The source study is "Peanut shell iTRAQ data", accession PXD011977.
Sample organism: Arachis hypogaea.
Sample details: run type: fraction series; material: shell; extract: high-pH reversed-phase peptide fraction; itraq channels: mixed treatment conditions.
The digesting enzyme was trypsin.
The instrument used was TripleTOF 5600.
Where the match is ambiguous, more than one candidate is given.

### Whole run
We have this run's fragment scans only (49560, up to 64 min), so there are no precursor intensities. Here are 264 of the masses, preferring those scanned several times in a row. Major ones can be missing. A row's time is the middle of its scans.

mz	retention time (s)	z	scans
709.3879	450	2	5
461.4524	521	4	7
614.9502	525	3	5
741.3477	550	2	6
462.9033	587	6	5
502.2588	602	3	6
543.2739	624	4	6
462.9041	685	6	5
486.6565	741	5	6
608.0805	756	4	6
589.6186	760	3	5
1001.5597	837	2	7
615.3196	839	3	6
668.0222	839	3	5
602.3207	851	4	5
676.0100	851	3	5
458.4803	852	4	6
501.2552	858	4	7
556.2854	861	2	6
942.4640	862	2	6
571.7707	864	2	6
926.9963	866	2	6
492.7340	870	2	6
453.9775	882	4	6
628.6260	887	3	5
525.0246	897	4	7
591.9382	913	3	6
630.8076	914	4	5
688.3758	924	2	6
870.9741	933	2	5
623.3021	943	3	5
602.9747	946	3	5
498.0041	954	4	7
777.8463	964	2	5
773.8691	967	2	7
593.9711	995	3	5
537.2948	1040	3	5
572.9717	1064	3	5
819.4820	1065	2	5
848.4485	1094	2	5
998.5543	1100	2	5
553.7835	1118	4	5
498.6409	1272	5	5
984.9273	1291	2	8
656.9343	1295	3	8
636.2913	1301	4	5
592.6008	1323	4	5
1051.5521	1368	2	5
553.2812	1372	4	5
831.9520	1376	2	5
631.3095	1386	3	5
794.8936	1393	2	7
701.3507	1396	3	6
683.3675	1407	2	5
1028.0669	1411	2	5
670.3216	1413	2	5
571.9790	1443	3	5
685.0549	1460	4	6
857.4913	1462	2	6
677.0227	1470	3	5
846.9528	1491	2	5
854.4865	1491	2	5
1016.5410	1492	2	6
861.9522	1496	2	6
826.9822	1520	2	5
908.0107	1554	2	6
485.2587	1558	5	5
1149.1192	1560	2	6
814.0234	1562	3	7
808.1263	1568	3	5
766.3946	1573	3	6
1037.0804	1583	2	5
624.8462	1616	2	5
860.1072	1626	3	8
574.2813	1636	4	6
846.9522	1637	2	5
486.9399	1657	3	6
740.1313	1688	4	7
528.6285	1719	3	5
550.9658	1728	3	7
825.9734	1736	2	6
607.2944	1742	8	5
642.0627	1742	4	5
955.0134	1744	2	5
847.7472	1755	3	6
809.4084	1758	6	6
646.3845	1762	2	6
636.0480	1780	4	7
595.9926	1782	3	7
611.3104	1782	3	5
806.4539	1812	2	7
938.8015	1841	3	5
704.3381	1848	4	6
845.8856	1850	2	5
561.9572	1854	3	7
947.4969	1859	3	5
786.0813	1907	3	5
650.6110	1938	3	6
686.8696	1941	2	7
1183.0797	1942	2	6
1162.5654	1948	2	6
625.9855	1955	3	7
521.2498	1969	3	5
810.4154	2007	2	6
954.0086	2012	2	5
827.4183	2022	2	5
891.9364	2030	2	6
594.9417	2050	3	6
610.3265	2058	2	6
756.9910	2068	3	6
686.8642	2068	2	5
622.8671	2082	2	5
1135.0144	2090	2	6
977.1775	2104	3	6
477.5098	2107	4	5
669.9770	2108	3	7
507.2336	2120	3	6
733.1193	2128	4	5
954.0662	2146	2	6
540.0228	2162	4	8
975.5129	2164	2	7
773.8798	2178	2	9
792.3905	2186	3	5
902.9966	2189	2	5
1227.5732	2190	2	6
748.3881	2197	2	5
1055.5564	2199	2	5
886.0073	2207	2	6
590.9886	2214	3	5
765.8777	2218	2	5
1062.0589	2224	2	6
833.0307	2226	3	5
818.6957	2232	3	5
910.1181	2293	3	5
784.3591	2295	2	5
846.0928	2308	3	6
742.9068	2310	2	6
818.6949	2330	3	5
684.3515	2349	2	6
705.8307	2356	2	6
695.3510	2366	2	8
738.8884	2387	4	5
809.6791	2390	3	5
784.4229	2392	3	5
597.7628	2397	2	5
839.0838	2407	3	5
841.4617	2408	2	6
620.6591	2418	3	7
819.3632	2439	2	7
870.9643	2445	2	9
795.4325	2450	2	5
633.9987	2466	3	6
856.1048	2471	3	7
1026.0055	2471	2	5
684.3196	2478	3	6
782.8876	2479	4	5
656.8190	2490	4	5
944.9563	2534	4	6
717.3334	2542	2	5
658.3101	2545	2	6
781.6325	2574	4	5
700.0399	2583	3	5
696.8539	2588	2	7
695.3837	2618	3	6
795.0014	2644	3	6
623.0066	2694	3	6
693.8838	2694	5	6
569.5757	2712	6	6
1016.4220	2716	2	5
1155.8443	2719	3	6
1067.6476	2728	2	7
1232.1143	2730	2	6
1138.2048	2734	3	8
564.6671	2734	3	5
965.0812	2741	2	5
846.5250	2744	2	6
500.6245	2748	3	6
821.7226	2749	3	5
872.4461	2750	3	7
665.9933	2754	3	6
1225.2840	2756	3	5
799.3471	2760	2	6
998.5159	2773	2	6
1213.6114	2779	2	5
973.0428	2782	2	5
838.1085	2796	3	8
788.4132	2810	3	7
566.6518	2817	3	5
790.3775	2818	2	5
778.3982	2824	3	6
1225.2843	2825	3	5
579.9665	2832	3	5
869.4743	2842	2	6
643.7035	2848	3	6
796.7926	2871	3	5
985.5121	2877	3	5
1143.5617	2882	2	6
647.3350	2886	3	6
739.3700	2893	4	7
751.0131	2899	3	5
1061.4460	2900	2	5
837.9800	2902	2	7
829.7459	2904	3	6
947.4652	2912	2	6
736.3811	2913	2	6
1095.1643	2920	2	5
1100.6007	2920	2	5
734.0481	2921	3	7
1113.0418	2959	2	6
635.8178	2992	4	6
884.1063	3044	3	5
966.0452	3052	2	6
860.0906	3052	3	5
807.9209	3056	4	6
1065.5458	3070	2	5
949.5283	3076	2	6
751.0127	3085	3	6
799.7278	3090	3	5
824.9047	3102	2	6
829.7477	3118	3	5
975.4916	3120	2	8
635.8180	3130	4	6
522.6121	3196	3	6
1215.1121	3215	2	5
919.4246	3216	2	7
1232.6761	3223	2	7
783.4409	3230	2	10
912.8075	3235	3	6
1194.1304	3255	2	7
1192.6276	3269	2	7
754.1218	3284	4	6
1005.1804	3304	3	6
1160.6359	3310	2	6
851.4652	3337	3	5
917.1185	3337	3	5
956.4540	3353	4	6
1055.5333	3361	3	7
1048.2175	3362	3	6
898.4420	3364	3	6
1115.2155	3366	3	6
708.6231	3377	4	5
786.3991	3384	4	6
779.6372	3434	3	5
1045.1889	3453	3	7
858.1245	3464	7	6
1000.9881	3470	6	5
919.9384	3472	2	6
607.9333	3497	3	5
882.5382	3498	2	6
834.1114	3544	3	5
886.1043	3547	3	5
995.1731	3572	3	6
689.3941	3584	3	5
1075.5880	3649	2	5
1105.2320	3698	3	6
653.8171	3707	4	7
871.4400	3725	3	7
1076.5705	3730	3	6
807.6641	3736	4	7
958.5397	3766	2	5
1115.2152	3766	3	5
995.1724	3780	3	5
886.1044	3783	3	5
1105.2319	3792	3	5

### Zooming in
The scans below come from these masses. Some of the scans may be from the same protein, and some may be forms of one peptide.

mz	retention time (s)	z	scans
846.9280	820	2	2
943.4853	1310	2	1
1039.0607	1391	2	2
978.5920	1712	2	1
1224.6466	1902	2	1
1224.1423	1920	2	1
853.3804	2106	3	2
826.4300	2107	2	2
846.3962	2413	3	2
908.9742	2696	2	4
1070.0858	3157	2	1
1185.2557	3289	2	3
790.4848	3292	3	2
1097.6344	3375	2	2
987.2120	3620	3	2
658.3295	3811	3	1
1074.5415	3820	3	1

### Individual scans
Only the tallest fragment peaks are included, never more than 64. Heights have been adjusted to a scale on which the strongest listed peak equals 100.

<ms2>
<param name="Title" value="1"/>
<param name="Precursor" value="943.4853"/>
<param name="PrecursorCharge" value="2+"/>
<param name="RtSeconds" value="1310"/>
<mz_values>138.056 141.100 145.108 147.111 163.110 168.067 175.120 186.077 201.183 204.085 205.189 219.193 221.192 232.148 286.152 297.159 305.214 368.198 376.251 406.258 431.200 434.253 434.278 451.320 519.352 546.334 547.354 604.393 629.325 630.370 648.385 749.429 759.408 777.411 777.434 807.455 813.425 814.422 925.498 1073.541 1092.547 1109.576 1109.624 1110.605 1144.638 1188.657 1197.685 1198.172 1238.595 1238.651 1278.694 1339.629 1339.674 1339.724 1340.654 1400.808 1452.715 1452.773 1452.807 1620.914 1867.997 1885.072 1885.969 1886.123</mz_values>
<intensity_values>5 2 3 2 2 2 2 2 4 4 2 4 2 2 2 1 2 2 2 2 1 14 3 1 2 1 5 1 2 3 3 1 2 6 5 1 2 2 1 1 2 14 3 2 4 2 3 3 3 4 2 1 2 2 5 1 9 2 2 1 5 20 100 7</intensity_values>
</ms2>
Peptide call: (+304.21)-ELTEPAQAIYYQR [99%]
Protein: non-specific serine/threonine protein kinase (Ahy_A08g041035, A0A445C1F4)
Ion assignments: 1109.576 = y9 | 434.253 = b1 | 547.354 = b2 | 777.434 = b4 | 1144.638 = b8 | 630.370 = b3-H2O | 648.385 = b3 | 1238.595 = y10 | 1339.674 = y11 | 368.198 = int PAQA | 629.325 = y4 | 1092.547 = y9-NH3 | 759.408 = b4-H2O | 813.425 = y6 | 1452.773 = y12 | 519.352 = a2 | 406.258 = a1 | 175.120 = y1 | 286.152 = y2-NH3 | 305.214 = tag ion | 297.159 = int PAQ | 1073.541 = b7 | 749.429 = a4

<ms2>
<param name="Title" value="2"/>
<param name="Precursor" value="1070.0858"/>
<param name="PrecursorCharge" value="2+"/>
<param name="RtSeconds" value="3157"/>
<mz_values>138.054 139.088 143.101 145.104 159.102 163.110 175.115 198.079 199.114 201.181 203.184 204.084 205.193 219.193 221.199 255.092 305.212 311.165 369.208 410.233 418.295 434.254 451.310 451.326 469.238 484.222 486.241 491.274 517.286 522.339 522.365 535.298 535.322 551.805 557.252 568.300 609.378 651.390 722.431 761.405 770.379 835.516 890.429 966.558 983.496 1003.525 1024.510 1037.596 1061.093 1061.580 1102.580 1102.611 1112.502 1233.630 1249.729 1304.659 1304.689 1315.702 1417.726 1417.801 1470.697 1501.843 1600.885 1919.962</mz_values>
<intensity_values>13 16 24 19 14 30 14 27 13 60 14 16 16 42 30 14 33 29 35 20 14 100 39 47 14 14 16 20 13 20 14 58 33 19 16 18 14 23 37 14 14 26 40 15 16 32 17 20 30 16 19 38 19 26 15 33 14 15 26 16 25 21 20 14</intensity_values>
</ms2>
Peptide call: (+304.21)-ETPEELVMALAEAK(+304.21) [99%]
Protein: Maf-like protein (Ahy_A03g010149, A0A445DLB3)
Ion assignments: 434.254 = b1 | 535.298 = b2 | 451.326 = y1 | 890.429 = b5 | 722.431 = y4 | 305.212 = tag ion | 1304.659 = b9 | 1003.525 = b6 | 1061.093 = precursor-H2O++ | 1233.630 = b8 | 835.516 = y5 | 1417.726 = b10 | 651.390 = y3 | 1037.596 = y7 | 1102.580 = b7 | 568.300 = int PEELV | 1061.580 = precursor-NH3++ | 1249.729 = y9 | 522.365 = y2 | 761.405 = b4 | 517.286 = b2-H2O

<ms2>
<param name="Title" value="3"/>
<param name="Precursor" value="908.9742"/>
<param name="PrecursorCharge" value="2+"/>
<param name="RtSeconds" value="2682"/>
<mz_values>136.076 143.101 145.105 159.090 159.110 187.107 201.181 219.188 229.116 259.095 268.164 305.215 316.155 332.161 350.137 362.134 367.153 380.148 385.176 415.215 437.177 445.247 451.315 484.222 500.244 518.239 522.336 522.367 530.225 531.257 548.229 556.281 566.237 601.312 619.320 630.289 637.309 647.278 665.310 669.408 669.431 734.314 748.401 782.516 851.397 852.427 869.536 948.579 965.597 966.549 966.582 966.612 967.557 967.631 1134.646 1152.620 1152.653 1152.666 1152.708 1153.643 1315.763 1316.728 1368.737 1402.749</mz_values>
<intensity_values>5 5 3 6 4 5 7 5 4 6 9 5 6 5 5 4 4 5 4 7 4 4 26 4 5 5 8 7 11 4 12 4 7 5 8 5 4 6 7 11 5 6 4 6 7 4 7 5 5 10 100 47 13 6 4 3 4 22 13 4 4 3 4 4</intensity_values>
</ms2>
Peptide call: VSVESYWPSLFAK(+304.21) [99%]
Protein: 60S acidic ribosomal protein (Ahy_A06g027731, A0A445CPM4)
Ion assignments: 966.582 = y6 | 451.315 = y1 | 1152.666 = y7 | 268.164 = b3-H2O | 522.367 = y2 | 665.310 = b6 | 869.536 = y5 | 415.215 = b4 | 851.397 = b7 | 159.090 = Imm-W | 647.278 = b6-H2O | 782.516 = y4 | 187.107 = b2 | 380.148 = int ESY | 948.579 = y6-H2O | 305.215 = tag ion | 669.431 = y3 | 136.076 = Imm-Y | 159.110 = a2 | 229.116 = int VE | 362.134 = int ESY-H2O | 445.247 = int PSLF | 437.177 = int SYW | 637.309 = a6 | 1315.763 = y8 | 484.222 = b5-H2O | 1134.646 = y7-H2O | 1402.749 = y9

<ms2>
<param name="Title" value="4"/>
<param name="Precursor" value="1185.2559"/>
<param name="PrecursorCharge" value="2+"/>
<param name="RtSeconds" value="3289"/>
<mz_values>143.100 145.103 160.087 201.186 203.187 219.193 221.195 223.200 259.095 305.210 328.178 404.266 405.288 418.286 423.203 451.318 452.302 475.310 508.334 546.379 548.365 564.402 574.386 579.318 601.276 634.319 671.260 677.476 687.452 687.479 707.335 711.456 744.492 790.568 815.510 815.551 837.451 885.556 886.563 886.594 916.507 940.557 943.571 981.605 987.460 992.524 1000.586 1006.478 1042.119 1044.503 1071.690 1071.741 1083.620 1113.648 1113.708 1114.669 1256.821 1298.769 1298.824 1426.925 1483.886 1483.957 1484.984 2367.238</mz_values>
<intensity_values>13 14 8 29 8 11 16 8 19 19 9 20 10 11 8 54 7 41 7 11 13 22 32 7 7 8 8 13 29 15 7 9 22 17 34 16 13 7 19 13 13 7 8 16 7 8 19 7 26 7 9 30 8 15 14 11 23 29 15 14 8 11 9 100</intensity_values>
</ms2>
Peptide call: (+304.21)-VAVLGAAGGIGQPLALLIK(+304.21) [99%]
Protein: malate dehydrogenase (Ahy_B01g056877, A0A445AZS1)
Ion assignments: 451.318 = y1 | 475.310 = b2 | 815.510 = b6 | 574.386 = b3 | 1071.741 = y7 | 1298.769 = b12 | 1256.821 = y9 | 744.492 = b5 | 564.402 = y2 | 1000.586 = b9 | 886.563 = b7 | 305.210 = tag ion | 790.568 = y4 | 687.479 = b4 | 1426.925 = y11 | 1113.708 = b10 | 677.476 = y3 | 1483.957 = y12 | 546.379 = a3 | 1484.984 = y12 iso1 | 943.571 = b8

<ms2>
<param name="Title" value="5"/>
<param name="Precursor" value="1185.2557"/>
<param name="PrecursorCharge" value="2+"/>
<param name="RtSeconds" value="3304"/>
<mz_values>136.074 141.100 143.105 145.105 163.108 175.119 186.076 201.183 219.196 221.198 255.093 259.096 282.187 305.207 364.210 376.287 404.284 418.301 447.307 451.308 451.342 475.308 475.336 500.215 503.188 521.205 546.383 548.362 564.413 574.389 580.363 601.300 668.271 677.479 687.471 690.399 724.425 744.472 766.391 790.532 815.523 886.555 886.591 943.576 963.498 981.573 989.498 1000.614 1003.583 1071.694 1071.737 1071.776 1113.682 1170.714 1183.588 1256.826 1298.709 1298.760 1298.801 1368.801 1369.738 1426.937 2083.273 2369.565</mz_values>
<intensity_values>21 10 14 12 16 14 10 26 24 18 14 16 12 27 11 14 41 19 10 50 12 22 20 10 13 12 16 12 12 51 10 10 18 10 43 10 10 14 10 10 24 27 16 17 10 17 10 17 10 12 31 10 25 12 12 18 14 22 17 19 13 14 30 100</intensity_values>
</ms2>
The same precursor as scan 4 and at about the same time. Shared peaks include that scan's b8, b12, y1, y2, y3, y7, y9 and y11.
Peptide call: (+304.21)-VAVLGAAGGIGQPLALLIK(+304.21) [99%]
Protein: malate dehydrogenase (Ahy_B01g056877, A0A445AZS1)
Ion assignments: 574.389 = b3 | 451.308 = y1 | 687.471 = b4 | 404.284 = b1 | 1071.737 = y7 | 886.555 = b7 | 305.207 = tag ion | 1113.682 = b10 | 815.523 = b6 | 1298.760 = b12 | 475.308 = b2 | 1256.826 = y9 | 943.576 = b8 | 1000.614 = b9 | 546.383 = a3 | 376.287 = a1 | 744.472 = b5 | 1426.937 = y11 | 564.413 = y2 | 1170.714 = b11 | 677.479 = y3 | 447.307 = a2

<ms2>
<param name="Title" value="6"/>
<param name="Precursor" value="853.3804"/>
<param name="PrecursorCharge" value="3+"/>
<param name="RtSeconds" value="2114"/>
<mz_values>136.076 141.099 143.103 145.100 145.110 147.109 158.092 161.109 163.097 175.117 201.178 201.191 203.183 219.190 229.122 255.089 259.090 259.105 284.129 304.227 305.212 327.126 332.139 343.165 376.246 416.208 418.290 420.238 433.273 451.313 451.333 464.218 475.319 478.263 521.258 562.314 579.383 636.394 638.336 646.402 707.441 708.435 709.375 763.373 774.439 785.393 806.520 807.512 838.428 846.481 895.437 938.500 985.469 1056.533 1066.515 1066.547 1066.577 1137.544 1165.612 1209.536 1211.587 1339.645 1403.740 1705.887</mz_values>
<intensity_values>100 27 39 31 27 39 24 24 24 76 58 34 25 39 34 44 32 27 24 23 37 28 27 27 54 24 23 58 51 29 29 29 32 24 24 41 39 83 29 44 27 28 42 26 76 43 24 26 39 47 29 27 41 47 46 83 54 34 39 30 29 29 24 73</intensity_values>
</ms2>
Peptide call: (+304.21)-QEFEGGNASDYAAEFSTQFR [99%]
Protein: 5-oxoprolinase (Ahy_A10g050848, A0A445BAM1)
Ion assignments: 136.076 = Imm-Y | 175.117 = y1 | 433.273 = b1 | 1056.533 = y9 | 1066.515 = b7 | 785.393 = y6 | 709.375 = b3 | 562.314 = b2 | 985.469 = y8 | 838.428 = b4 | 305.212 = tag ion | 1137.544 = b8 | 638.336 = y5 | 464.218 = int FSTQ | 1339.645 = b10 | 895.437 = b5 | 158.092 = y1-NH3
Further peaks fit a co-eluting peptide: (+304.21)-AVGNAGYEVGADVSGVVAGGAK(+304.21) (3+, m/z 852.78): 451.313 = y1 | 475.319 = b2 | 579.383 = y3 | 636.394 = y4 | 707.441 = y5 | 774.439 = b6 | 1066.547 = b8 | 1165.612 = b9

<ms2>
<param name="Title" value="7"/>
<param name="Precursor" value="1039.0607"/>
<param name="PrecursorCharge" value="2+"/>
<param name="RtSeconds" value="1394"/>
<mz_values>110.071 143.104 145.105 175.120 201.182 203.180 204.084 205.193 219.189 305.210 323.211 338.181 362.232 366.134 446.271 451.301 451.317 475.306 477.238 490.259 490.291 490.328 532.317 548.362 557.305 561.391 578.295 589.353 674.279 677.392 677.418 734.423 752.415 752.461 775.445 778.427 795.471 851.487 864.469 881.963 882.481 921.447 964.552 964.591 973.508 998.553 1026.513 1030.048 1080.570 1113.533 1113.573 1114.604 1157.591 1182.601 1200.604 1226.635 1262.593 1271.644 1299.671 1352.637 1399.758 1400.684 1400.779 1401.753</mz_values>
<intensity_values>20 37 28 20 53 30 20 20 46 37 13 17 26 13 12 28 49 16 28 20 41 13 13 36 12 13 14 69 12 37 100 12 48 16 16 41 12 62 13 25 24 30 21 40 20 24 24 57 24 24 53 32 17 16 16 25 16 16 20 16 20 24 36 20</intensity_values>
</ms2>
Peptide call: (+304.21)-GQVYVFDSVTPEK(+304.21) [99%]
Protein: GATA transcription factor (Ahy_A08g038574, A0A445BTU3)
Ion assignments: 677.418 = y3 | 589.353 = b3 | 851.487 = b5 | 1030.048 = precursor-H2O++ | 1113.573 = b7 | 451.317 = y1 | 752.415 = b4 | 490.291 = b2 | 305.210 = tag ion | 362.232 = b1 | 1226.635 = y8 | 1400.684 = b10 | 998.553 = b6 | 964.552 = y6 | 490.259 = int QVYV | 1299.671 = b9 | 1182.601 = b8-H2O | 1200.604 = b8 | 734.423 = b4-H2O

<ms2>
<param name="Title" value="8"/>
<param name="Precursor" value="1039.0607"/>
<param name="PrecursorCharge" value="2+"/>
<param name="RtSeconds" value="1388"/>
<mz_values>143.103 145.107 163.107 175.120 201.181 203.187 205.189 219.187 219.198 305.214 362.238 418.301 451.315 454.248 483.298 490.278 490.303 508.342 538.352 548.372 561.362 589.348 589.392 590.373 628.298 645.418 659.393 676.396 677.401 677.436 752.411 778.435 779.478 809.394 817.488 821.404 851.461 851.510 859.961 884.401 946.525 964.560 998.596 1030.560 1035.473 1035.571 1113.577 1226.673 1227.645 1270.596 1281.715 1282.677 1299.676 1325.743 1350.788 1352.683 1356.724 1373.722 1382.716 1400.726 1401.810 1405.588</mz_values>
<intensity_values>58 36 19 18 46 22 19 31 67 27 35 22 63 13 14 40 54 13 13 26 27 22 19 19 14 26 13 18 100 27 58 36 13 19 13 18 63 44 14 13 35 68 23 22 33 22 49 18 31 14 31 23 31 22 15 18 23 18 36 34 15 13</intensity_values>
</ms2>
The same precursor as scan 7 and at about the same time. Shared peaks include that scan's b1, b2, b3, b4, b7, b9, y1 and y6.
Peptide call: (+304.21)-GQVYVFDSVTPEK(+304.21) [99%]
Protein: GATA transcription factor (Ahy_A08g038574, A0A445BTU3)
Ion assignments: 677.401 = y3 | 964.560 = y6 | 451.315 = y1 | 752.411 = b4 | 490.303 = b2 | 1113.577 = b7 | 851.510 = b5 | 1382.716 = b10-H2O | 778.435 = y4 | 946.525 = y6-H2O | 362.238 = b1 | 1400.726 = b10 | 1281.715 = b9-H2O | 1299.676 = b9 | 305.214 = tag ion | 561.362 = a3 | 998.596 = b6 | 1282.677 = b9-NH3 | 1325.743 = y9 | 589.348 = b3 | 1030.560 = precursor-NH3++ | 1226.673 = y8 | 659.393 = y3-H2O

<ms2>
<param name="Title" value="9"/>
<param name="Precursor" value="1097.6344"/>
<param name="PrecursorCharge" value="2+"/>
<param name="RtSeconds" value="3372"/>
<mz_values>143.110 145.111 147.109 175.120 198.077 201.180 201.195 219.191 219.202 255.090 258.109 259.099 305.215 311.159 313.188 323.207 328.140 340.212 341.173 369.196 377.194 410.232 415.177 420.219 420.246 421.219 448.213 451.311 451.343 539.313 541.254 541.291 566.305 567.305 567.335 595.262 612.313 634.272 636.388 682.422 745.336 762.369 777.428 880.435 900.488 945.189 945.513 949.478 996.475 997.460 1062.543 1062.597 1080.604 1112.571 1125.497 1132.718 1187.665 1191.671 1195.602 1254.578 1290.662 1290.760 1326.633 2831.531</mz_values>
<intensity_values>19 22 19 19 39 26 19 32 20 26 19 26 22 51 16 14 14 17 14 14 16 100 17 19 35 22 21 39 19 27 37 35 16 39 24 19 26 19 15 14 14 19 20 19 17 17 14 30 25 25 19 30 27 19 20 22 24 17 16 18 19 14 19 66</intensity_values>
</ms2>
Peptide call: (+304.21)-DFPLGDLPMLQVLK(+304.21) [99%]
Protein: Imidazole glycerol phosphate synthase hisHF (Ahy_A07g031270, A0A445C3F2)
Ion assignments: 451.311 = y1 | 567.305 = b2 | 420.246 = b1 | 949.478 = b6 | 1062.597 = b7 | 539.313 = a2 | 305.215 = tag ion | 1132.718 = y7 | 777.428 = b4 | 1290.662 = b9 | 636.388 = a3

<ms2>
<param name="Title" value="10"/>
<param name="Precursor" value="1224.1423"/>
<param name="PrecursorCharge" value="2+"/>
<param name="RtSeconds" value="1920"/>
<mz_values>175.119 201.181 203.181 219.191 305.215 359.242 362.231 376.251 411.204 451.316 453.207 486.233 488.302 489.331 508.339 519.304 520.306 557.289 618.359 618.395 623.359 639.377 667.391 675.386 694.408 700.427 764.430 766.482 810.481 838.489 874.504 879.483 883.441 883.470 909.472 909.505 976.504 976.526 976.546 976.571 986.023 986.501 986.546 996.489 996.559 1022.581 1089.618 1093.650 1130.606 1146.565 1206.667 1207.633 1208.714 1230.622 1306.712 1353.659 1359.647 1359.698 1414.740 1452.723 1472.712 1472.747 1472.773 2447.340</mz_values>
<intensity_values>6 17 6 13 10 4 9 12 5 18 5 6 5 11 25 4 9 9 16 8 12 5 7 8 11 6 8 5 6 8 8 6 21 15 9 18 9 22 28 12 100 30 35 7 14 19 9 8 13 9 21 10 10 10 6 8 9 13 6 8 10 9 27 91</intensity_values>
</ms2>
Peptide call: (+304.21)-GGTFTDIYAEIPGQANGK(+304.21) [99%]
Protein: 5-oxoprolinase (Ahy_A10g050848, A0A445BAM1)
Ion assignments: 508.339 = y2 | 883.441 = b6 | 451.316 = y1 | 996.559 = b7 | 1359.698 = b10 | 1230.622 = b9 | 305.215 = tag ion | 520.306 = b3 | 1472.747 = b11 | 362.231 = b1 | 667.391 = b4 | 639.377 = a4

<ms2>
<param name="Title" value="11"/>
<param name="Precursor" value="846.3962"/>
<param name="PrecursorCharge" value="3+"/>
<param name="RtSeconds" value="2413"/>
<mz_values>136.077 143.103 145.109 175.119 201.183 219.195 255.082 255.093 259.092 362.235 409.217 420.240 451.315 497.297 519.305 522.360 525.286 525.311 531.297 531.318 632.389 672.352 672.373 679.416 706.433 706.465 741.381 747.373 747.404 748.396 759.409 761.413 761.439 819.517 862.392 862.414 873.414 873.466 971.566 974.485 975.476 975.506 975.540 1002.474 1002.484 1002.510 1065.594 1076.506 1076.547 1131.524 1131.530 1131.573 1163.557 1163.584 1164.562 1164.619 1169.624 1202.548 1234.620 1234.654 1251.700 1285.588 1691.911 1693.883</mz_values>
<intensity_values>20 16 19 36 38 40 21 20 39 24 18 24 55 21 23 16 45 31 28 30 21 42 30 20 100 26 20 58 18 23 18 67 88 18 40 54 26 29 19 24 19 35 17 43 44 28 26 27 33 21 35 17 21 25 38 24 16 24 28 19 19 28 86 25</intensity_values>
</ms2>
Peptide call: (+304.21)-GYFSNEEATASTLDSEGWLR [99%]
Protein: 4-coumarate--CoA ligase-like (Ahy_A02g010053, A0A445EJ09)
Ion assignments: 747.373 = y6 | 862.414 = y7 | 525.286 = b2 | 1002.484 = b6 | 175.119 = y1 | 1076.547 = y9 | 672.373 = b3 | 873.466 = b5 | 1285.588 = b9-H2O | 1234.620 = y11 | 531.297 = y4 | 362.235 = b1 | 974.485 = a6 | 1202.548 = b8 | 497.297 = a2 | 1131.524 = b7 | 1163.557 = y10 | 741.381 = b4-H2O | 136.077 = Imm-Y | 975.476 = y8 | 759.409 = b4

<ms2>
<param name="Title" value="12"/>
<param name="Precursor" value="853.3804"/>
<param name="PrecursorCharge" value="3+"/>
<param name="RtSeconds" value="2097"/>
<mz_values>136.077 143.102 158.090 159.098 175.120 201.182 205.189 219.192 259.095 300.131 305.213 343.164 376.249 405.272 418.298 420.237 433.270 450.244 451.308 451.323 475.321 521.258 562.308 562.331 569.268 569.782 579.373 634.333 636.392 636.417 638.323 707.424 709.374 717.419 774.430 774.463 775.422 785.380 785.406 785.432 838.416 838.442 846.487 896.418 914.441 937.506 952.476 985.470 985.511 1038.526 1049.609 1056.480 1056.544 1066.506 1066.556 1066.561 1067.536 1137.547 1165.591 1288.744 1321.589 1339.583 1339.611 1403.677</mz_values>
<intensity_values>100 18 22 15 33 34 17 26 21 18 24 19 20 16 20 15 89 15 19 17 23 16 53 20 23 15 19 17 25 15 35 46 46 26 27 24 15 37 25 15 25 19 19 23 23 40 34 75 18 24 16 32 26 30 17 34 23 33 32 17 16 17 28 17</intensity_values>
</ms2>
Same precursor as scan 6 and at about the same time. Shared peaks include scan 6's b3, b4, b7, b8, y1, y5, y6 and y8.
Peptide call: (+304.21)-QEFEGGNASDYAAEFSTQFR [99%]
Protein: 5-oxoprolinase (Ahy_A10g050848, A0A445BAM1)
Ion assignments: 136.077 = Imm-Y | 433.270 = b1 | 985.470 = y8 | 562.308 = b2 | 709.374 = b3 | 638.323 = y5 | 952.476 = b6 | 175.120 = y1 | 1137.547 = b8 | 1056.480 = y9 | 1066.506 = b7 | 1339.611 = b10 | 838.416 = b4 | 785.406 = y6 | 1038.526 = y9-H2O | 305.213 = tag ion | 914.441 = y7 | 896.418 = y7-H2O | 158.090 = y1-NH3 | 300.131 = int GGNA | 1403.677 = y12-H2O | 405.272 = a1 | 1321.589 = b10-H2O | 450.244 = y3
Further peaks fit a co-eluting peptide: (+304.21)-AVGNAGYEVGADVSGVVAGGAK(+304.21) (3+, m/z 852.78): 451.323 = y1 | 475.321 = b2 | 579.373 = y3 | 636.392 = y4 | 707.424 = y5 | 717.419 = b5 | 774.430 = b6 | 937.506 = b7 | 1049.609 = y9 | 1066.556 = b8

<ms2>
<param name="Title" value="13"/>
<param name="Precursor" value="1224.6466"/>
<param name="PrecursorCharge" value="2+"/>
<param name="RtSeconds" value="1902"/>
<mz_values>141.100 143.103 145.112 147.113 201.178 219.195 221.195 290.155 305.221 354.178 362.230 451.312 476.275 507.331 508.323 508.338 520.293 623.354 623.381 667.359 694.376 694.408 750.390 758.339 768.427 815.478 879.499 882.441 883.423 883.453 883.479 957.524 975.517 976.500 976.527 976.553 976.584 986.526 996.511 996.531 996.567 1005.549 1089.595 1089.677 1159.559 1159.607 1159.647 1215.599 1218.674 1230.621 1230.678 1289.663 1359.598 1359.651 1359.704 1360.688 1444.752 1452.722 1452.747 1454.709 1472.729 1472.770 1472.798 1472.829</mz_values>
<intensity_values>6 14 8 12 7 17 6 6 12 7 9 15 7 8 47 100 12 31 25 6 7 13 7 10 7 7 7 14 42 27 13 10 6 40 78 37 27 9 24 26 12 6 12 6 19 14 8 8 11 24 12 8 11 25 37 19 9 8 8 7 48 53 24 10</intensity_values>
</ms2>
Compared with scan 10, this peptide measures about 1.01 Da heavier. Shared peaks include that scan's b1, b3, b6, b9, b11, y1 and y2.
Peptide call: (+304.21)-GGTFTDIYAEIPGQAN(+0.98)GK(+304.21) [90%]
Protein: 5-oxoprolinase (Ahy_A10g050848, A0A445BAM1)
Ion assignments: 508.338 = y2 | 976.527 = y7 | 1472.770 = b11 | 623.354 = y3 | 883.453 = b6 | 996.531 = b7 | 1359.651 = b10 | 1230.621 = b9 | 451.312 = y1 | 1159.607 = b8 | 882.441 = y14-H2O++ | 694.408 = y4 | 520.293 = b3 | 1089.595 = y8 | 1218.674 = y9 | 362.230 = b1 | 1444.752 = a11 | 1289.663 = y10 | 1452.747 = y11 | 1215.599 = precursor-H2O++ | 354.178 = int PGQA | 768.427 = b5 | 750.390 = b5-H2O | 879.499 = y6 | 1454.709 = b11-H2O | 667.359 = b4

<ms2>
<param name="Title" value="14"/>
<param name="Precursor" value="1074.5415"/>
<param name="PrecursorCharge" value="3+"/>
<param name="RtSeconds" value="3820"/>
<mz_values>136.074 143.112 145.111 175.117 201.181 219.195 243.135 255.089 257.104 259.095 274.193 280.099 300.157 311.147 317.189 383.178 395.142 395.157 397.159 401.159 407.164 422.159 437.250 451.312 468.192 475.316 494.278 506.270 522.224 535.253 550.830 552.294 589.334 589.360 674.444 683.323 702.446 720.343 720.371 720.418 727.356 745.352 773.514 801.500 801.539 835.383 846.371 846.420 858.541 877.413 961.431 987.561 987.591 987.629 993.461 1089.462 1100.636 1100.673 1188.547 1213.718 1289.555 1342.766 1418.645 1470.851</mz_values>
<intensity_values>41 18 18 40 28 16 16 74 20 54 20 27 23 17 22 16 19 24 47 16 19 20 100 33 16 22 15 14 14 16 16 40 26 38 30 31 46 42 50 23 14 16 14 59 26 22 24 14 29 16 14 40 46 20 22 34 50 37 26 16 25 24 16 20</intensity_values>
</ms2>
Peptide call: (+304.21)-GINLVGELIEQYGLETVQDYMN(+0.98)YVR [98%]
Protein: 5-oxoprolinase (Ahy_A10g050848, A0A445BAM1)
Ion assignments: 437.250 = y3 | 801.500 = b5 | 702.446 = b4 | 987.591 = b7 | 136.074 = Imm-Y | 175.117 = y1 | 552.294 = y4 | 589.360 = b3 | 1100.673 = b8 | 1089.462 = y8 | 683.323 = y5 | 674.444 = a4 | 858.541 = b6 | 1188.547 = y9 | 1289.555 = y10 | 1342.766 = b10 | 846.371 = y6 | 300.157 = int GEL | 475.316 = b2 | 274.193 = y2 | 1470.851 = b11 | 243.135 = int EL | 535.253 = y4-NH3 | 1213.718 = b9 | 1418.645 = y11 | 773.514 = a5 | 961.431 = y7

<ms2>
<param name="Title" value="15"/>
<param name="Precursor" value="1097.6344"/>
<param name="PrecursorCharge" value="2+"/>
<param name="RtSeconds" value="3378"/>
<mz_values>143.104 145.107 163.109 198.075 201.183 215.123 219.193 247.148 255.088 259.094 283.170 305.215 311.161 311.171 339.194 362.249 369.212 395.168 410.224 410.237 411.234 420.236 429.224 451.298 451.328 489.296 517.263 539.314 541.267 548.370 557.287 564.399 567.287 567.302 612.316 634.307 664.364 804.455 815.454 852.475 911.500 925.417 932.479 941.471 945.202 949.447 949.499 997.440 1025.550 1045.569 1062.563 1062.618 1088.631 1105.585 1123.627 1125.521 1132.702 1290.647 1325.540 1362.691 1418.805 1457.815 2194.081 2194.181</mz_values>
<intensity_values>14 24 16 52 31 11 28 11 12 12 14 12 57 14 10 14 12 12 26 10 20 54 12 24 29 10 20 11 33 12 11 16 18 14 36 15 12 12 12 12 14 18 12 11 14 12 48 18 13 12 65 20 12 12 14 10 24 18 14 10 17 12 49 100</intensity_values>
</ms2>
The same precursor as scan 9 and at about the same time. Shared peaks include scan 9's b1, b2, b6, b9 and y7.
Peptide call: (+304.21)-DFPLGDLPMLQVLK(+304.21) [99%]
Protein: Imidazole glycerol phosphate synthase hisHF (Ahy_A07g031270, A0A445C3F2)
Ion assignments: 1062.563 = b7 | 420.236 = b1 | 949.499 = b6 | 451.328 = y1 | 1132.702 = y7 | 1290.647 = b9 | 564.399 = y2 | 567.302 = b2 | 664.364 = b3 | 305.215 = tag ion | 1088.631 = precursor-H2O++ | 539.314 = a2

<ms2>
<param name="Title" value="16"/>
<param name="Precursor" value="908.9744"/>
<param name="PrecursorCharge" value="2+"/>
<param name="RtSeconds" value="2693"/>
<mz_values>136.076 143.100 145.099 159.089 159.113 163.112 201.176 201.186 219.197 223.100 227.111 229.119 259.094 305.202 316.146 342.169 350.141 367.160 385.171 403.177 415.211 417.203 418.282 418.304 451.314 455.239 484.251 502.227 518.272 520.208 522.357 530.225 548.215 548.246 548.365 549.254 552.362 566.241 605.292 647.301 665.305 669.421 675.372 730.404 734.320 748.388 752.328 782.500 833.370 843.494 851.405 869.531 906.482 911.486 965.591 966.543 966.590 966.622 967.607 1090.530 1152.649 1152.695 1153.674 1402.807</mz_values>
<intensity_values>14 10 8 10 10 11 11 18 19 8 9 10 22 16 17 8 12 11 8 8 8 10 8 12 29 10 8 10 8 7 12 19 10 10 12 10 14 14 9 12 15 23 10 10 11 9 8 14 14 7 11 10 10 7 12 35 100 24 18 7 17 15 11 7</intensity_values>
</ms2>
Same precursor as scan 3 and at about the same time. Recurring here: scan 3's b6, b7, y1, y2, y3, y4, y5 and y6.
Peptide call: VSVESYWPSLFAK(+304.21) [99%]
Protein: 60S acidic ribosomal protein (Ahy_A06g027731, A0A445CPM4)
Ion assignments: 966.590 = y6 | 451.314 = y1 | 669.421 = y3 | 967.607 = y6 iso1 | 316.146 = int SVE | 665.305 = b6 | 1152.695 = y7 | 136.076 = Imm-Y | 833.370 = b7-H2O | 782.500 = y4 | 647.301 = b6-H2O | 522.357 = y2 | 851.405 = b7 | 159.089 = Imm-W | 159.113 = a2 | 869.531 = y5 | 415.211 = b4 | 484.251 = b5-H2O | 403.177 = int SVES | 1402.807 = y9

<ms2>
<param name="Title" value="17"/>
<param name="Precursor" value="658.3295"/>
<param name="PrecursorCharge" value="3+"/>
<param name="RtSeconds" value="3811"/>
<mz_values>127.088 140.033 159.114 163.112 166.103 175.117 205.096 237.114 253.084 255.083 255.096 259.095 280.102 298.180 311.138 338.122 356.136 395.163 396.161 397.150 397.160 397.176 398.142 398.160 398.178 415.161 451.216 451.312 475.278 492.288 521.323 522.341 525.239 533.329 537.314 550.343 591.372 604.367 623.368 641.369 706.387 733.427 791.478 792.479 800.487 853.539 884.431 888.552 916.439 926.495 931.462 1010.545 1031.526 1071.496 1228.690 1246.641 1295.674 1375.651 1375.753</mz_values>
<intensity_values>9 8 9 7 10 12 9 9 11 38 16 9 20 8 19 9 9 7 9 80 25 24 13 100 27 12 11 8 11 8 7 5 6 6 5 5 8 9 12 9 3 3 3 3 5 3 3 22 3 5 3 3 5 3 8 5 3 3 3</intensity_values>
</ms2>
Peptide call: no reliable match

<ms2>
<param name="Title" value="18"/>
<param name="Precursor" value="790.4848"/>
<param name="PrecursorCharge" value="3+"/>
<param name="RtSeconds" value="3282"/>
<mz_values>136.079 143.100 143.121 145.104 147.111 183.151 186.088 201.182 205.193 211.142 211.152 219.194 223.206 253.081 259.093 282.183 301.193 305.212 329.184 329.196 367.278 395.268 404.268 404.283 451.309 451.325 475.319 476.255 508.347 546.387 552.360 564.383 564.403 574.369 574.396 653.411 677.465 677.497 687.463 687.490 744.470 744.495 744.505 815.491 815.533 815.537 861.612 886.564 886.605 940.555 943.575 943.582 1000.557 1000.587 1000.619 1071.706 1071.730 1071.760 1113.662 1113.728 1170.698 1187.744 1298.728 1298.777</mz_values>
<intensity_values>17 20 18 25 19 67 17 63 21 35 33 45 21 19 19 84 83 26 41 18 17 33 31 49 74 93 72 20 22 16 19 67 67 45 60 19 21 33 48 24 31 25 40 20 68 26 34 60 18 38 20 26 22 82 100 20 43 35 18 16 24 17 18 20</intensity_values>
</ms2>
Same neutral mass as scan 5, at another charge and at about the same time. The peaks in common include that scan's b7, b8, b9, b10, b11, b12, y2 and y7.
Peptide call: (+304.21)-VAVLGAAGGIGQPLALLIK(+304.21) [99%]
Protein: malate dehydrogenase (Ahy_B01g056877, A0A445AZS1)
Ion assignments: 1000.619 = b9 | 451.325 = y1 | 282.183 = int PLA | 475.319 = b2 | 815.533 = b6 | 564.403 = y2 | 886.564 = b7 | 574.396 = b3 | 404.283 = b1 | 687.463 = b4 | 1071.730 = y7 | 861.612 = y5 | 395.268 = int PLAL | 677.497 = y3 | 943.582 = b8 | 305.212 = tag ion | 744.495 = b5 | 1170.698 = b11 | 508.347 = int PLALL | 1298.777 = b12 | 1113.662 = b10 | 186.088 = int AGG | 546.387 = a3

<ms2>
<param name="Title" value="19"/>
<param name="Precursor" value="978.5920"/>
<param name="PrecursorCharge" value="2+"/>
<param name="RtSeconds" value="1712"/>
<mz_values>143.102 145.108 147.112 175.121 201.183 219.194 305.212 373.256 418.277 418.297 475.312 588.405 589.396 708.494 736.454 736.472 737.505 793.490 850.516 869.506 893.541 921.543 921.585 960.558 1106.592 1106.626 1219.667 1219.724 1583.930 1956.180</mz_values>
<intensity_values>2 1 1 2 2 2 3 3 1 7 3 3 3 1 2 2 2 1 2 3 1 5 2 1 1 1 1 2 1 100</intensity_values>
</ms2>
Peptide call: (+304.21)-K(+304.21)LFGVTTLDVVR [90%]
Protein: malate dehydrogenase (Ahy_B01g056877, A0A445AZS1)
Ion assignments: 305.212 = tag ion | 373.256 = y3 | 737.505 = b1 | 1219.724 = y11 | 175.121 = y1 | 1583.930 = b9 | 1106.626 = y10

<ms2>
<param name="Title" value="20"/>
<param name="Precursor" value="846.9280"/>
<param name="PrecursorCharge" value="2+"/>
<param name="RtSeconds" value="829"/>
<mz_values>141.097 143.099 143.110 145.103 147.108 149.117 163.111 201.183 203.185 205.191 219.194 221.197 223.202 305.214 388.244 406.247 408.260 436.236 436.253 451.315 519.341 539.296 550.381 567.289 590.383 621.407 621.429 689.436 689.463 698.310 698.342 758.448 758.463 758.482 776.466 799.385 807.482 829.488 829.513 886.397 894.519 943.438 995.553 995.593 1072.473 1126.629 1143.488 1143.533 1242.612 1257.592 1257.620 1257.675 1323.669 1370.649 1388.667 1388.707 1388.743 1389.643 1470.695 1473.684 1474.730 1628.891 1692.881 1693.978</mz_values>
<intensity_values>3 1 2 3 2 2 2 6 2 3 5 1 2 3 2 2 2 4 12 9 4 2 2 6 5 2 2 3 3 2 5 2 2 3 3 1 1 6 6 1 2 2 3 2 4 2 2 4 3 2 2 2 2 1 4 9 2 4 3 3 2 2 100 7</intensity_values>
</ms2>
Peptide call: (+304.21)-MMMTSGEAVK(+304.21) [99%]
Protein: ADP/ATP translocase (Ahy_B08g093459, A0A444Y6B9)
Ion assignments: 1692.881 = precursor | 436.253 = b1 | 451.315 = y1 | 567.289 = b2 | 698.342 = b3 | 1143.533 = b8 | 1072.473 = b7 | 305.214 = tag ion | 1242.612 = b9 | 995.553 = y7 | 894.519 = y6 | 1126.629 = y8 | 1257.675 = y9 | 408.260 = a1 | 550.381 = y2 | 539.296 = a2 | 621.429 = y3 | 943.438 = b6 | 807.482 = y5 | 799.385 = b4 | 886.397 = b5

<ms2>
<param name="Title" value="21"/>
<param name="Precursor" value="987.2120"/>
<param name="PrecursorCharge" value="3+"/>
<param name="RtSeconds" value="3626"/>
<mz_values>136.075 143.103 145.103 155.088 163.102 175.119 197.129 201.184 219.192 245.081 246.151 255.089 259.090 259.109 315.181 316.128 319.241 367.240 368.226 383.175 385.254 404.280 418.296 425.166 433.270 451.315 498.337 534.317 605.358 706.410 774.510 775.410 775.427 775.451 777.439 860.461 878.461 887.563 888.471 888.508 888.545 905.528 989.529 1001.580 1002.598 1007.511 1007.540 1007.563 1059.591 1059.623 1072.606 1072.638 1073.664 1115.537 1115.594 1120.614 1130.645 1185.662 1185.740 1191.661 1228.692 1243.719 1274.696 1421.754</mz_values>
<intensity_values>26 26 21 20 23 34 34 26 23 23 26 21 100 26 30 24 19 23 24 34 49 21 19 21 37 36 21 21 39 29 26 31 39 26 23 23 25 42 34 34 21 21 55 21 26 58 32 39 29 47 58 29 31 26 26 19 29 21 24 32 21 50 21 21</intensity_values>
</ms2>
Peptide call: (+304.21)-QTATATEIATEPVVALGDLIYIPLR [99%]
Protein: PWWP domain-containing protein (Ahy_A08g038535, A0A445BTQ9)
Ion assignments: 989.529 = b7-H2O | 1243.719 = y11 | 385.254 = y3 | 1059.623 = y9 | 887.563 = y7 | 605.358 = b3 | 433.270 = b1 | 175.119 = y1 | 1191.661 = b9 | 1007.540 = b7 | 706.410 = b4 | 136.075 = Imm-Y | 774.510 = y6 | 1002.598 = y8 | 878.461 = b6 | 368.226 = y3-NH3 | 860.461 = b6-H2O | 367.240 = y3-H2O | 777.439 = b5 | 1274.696 = b10-H2O | 534.317 = b2 | 1421.754 = b11 | 498.337 = y4 | 1120.614 = b8

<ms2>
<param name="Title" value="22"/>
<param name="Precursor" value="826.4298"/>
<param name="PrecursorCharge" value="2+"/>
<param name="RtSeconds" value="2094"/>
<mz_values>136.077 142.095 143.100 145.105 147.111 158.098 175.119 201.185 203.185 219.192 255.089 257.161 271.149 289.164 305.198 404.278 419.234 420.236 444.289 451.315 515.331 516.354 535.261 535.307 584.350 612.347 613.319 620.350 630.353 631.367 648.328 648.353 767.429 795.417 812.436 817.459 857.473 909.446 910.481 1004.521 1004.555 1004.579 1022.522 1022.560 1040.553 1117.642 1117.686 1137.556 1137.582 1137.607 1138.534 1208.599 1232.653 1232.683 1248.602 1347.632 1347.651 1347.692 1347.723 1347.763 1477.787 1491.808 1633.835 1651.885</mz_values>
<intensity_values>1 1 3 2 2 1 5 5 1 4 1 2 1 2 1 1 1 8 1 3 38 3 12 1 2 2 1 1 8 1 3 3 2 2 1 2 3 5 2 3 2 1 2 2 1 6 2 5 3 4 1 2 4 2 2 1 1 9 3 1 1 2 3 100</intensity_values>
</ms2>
Peptide call: (+304.21)-DDLFNIN(+0.98)AGIVR [99%]
Protein: malate dehydrogenase (Ahy_B01g056877, A0A445AZS1)
Ion assignments: 1651.885 = precursor | 515.331 = y5 | 535.261 = b2 | 630.353 = y6 | 420.236 = b1 | 1117.642 = y10 | 909.446 = b5 | 175.119 = y1 | 1232.653 = y11 | 648.353 = b3 | 1004.521 = b6-H2O | 1137.582 = b7 | 857.473 = y8 | 1022.560 = b6 | 767.429 = a4 | 1004.555 = y9 | 1248.602 = b9-NH3 | 817.459 = precursor-H2O++ | 795.417 = b4 | 257.161 = y2-NH3 | 1208.599 = b8 | 613.319 = y6-NH3 | 1477.787 = b11 | 158.098 = y1-NH3 | 620.350 = a3 | 444.289 = y4

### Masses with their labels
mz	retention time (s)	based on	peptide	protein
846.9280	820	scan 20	(+304.21)-MMMTSGEAVK(+304.21)	ADP/ATP translocase (A0A444Y6B9)
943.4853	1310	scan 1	(+304.21)-ELTEPAQAIYYQR	non-specific serine/threonine protein kinase (A0A445C1F4)
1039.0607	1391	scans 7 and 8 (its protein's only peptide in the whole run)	(+304.21)-GQVYVFDSVTPEK(+304.21)	GATA transcription factor (A0A445BTU3) (rests on one peptide)
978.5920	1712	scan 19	(+304.21)-K(+304.21)LFGVTTLDVVR	malate dehydrogenase (A0A445AZS1)
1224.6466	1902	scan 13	(+304.21)-GGTFTDIYAEIPGQAN(+0.98)GK(+304.21)	5-oxoprolinase (A0A445BAM1)
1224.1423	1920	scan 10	(+304.21)-GGTFTDIYAEIPGQANGK(+304.21)	5-oxoprolinase (A0A445BAM1)
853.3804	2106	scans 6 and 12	(+304.21)-QEFEGGNASDYAAEFSTQFR	5-oxoprolinase (A0A445BAM1)
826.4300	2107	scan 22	(+304.21)-DDLFNIN(+0.98)AGIVR	malate dehydrogenase (A0A445AZS1)
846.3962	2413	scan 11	(+304.21)-GYFSNEEATASTLDSEGWLR	4-coumarate--CoA ligase-like (A0A445EJ09)
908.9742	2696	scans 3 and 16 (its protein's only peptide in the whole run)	VSVESYWPSLFAK(+304.21)	60S acidic ribosomal protein (A0A445CPM4) (rests on one peptide)
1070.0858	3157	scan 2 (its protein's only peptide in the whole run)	(+304.21)-ETPEELVMALAEAK(+304.21)	Maf-like protein (A0A445DLB3) (rests on one peptide)
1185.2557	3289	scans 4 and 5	(+304.21)-VAVLGAAGGIGQPLALLIK(+304.21)	malate dehydrogenase (A0A445AZS1)
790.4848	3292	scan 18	(+304.21)-VAVLGAAGGIGQPLALLIK(+304.21)	malate dehydrogenase (A0A445AZS1)
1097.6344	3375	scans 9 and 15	(+304.21)-DFPLGDLPMLQVLK(+304.21)	Imidazole glycerol phosphate synthase hisHF (A0A445C3F2)
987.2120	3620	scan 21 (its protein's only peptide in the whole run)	(+304.21)-QTATATEIATEPVVALGDLIYIPLR	PWWP domain-containing protein (A0A445BTQ9) (rests on one peptide)
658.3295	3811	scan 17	unknown	-
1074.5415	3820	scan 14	(+304.21)-GINLVGELIEQYGLETVQDYMN(+0.98)YVR	5-oxoprolinase (A0A445BAM1)

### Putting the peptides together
- Scans 4, 5, 18, 19 and 22: 3 peptides of malate dehydrogenase (Ahy_B01g056877, A0A445AZS1). These scans cover residues 96-114, 180-191 and 234-245 of its 412 residues.
- Scans 6, 10, 12, 13 and 14: 3 peptides of 5-oxoprolinase (Ahy_A10g050848, A0A445BAM1). These scans cover residues 16-33, 602-621 and 939-963 of its 1271 residues.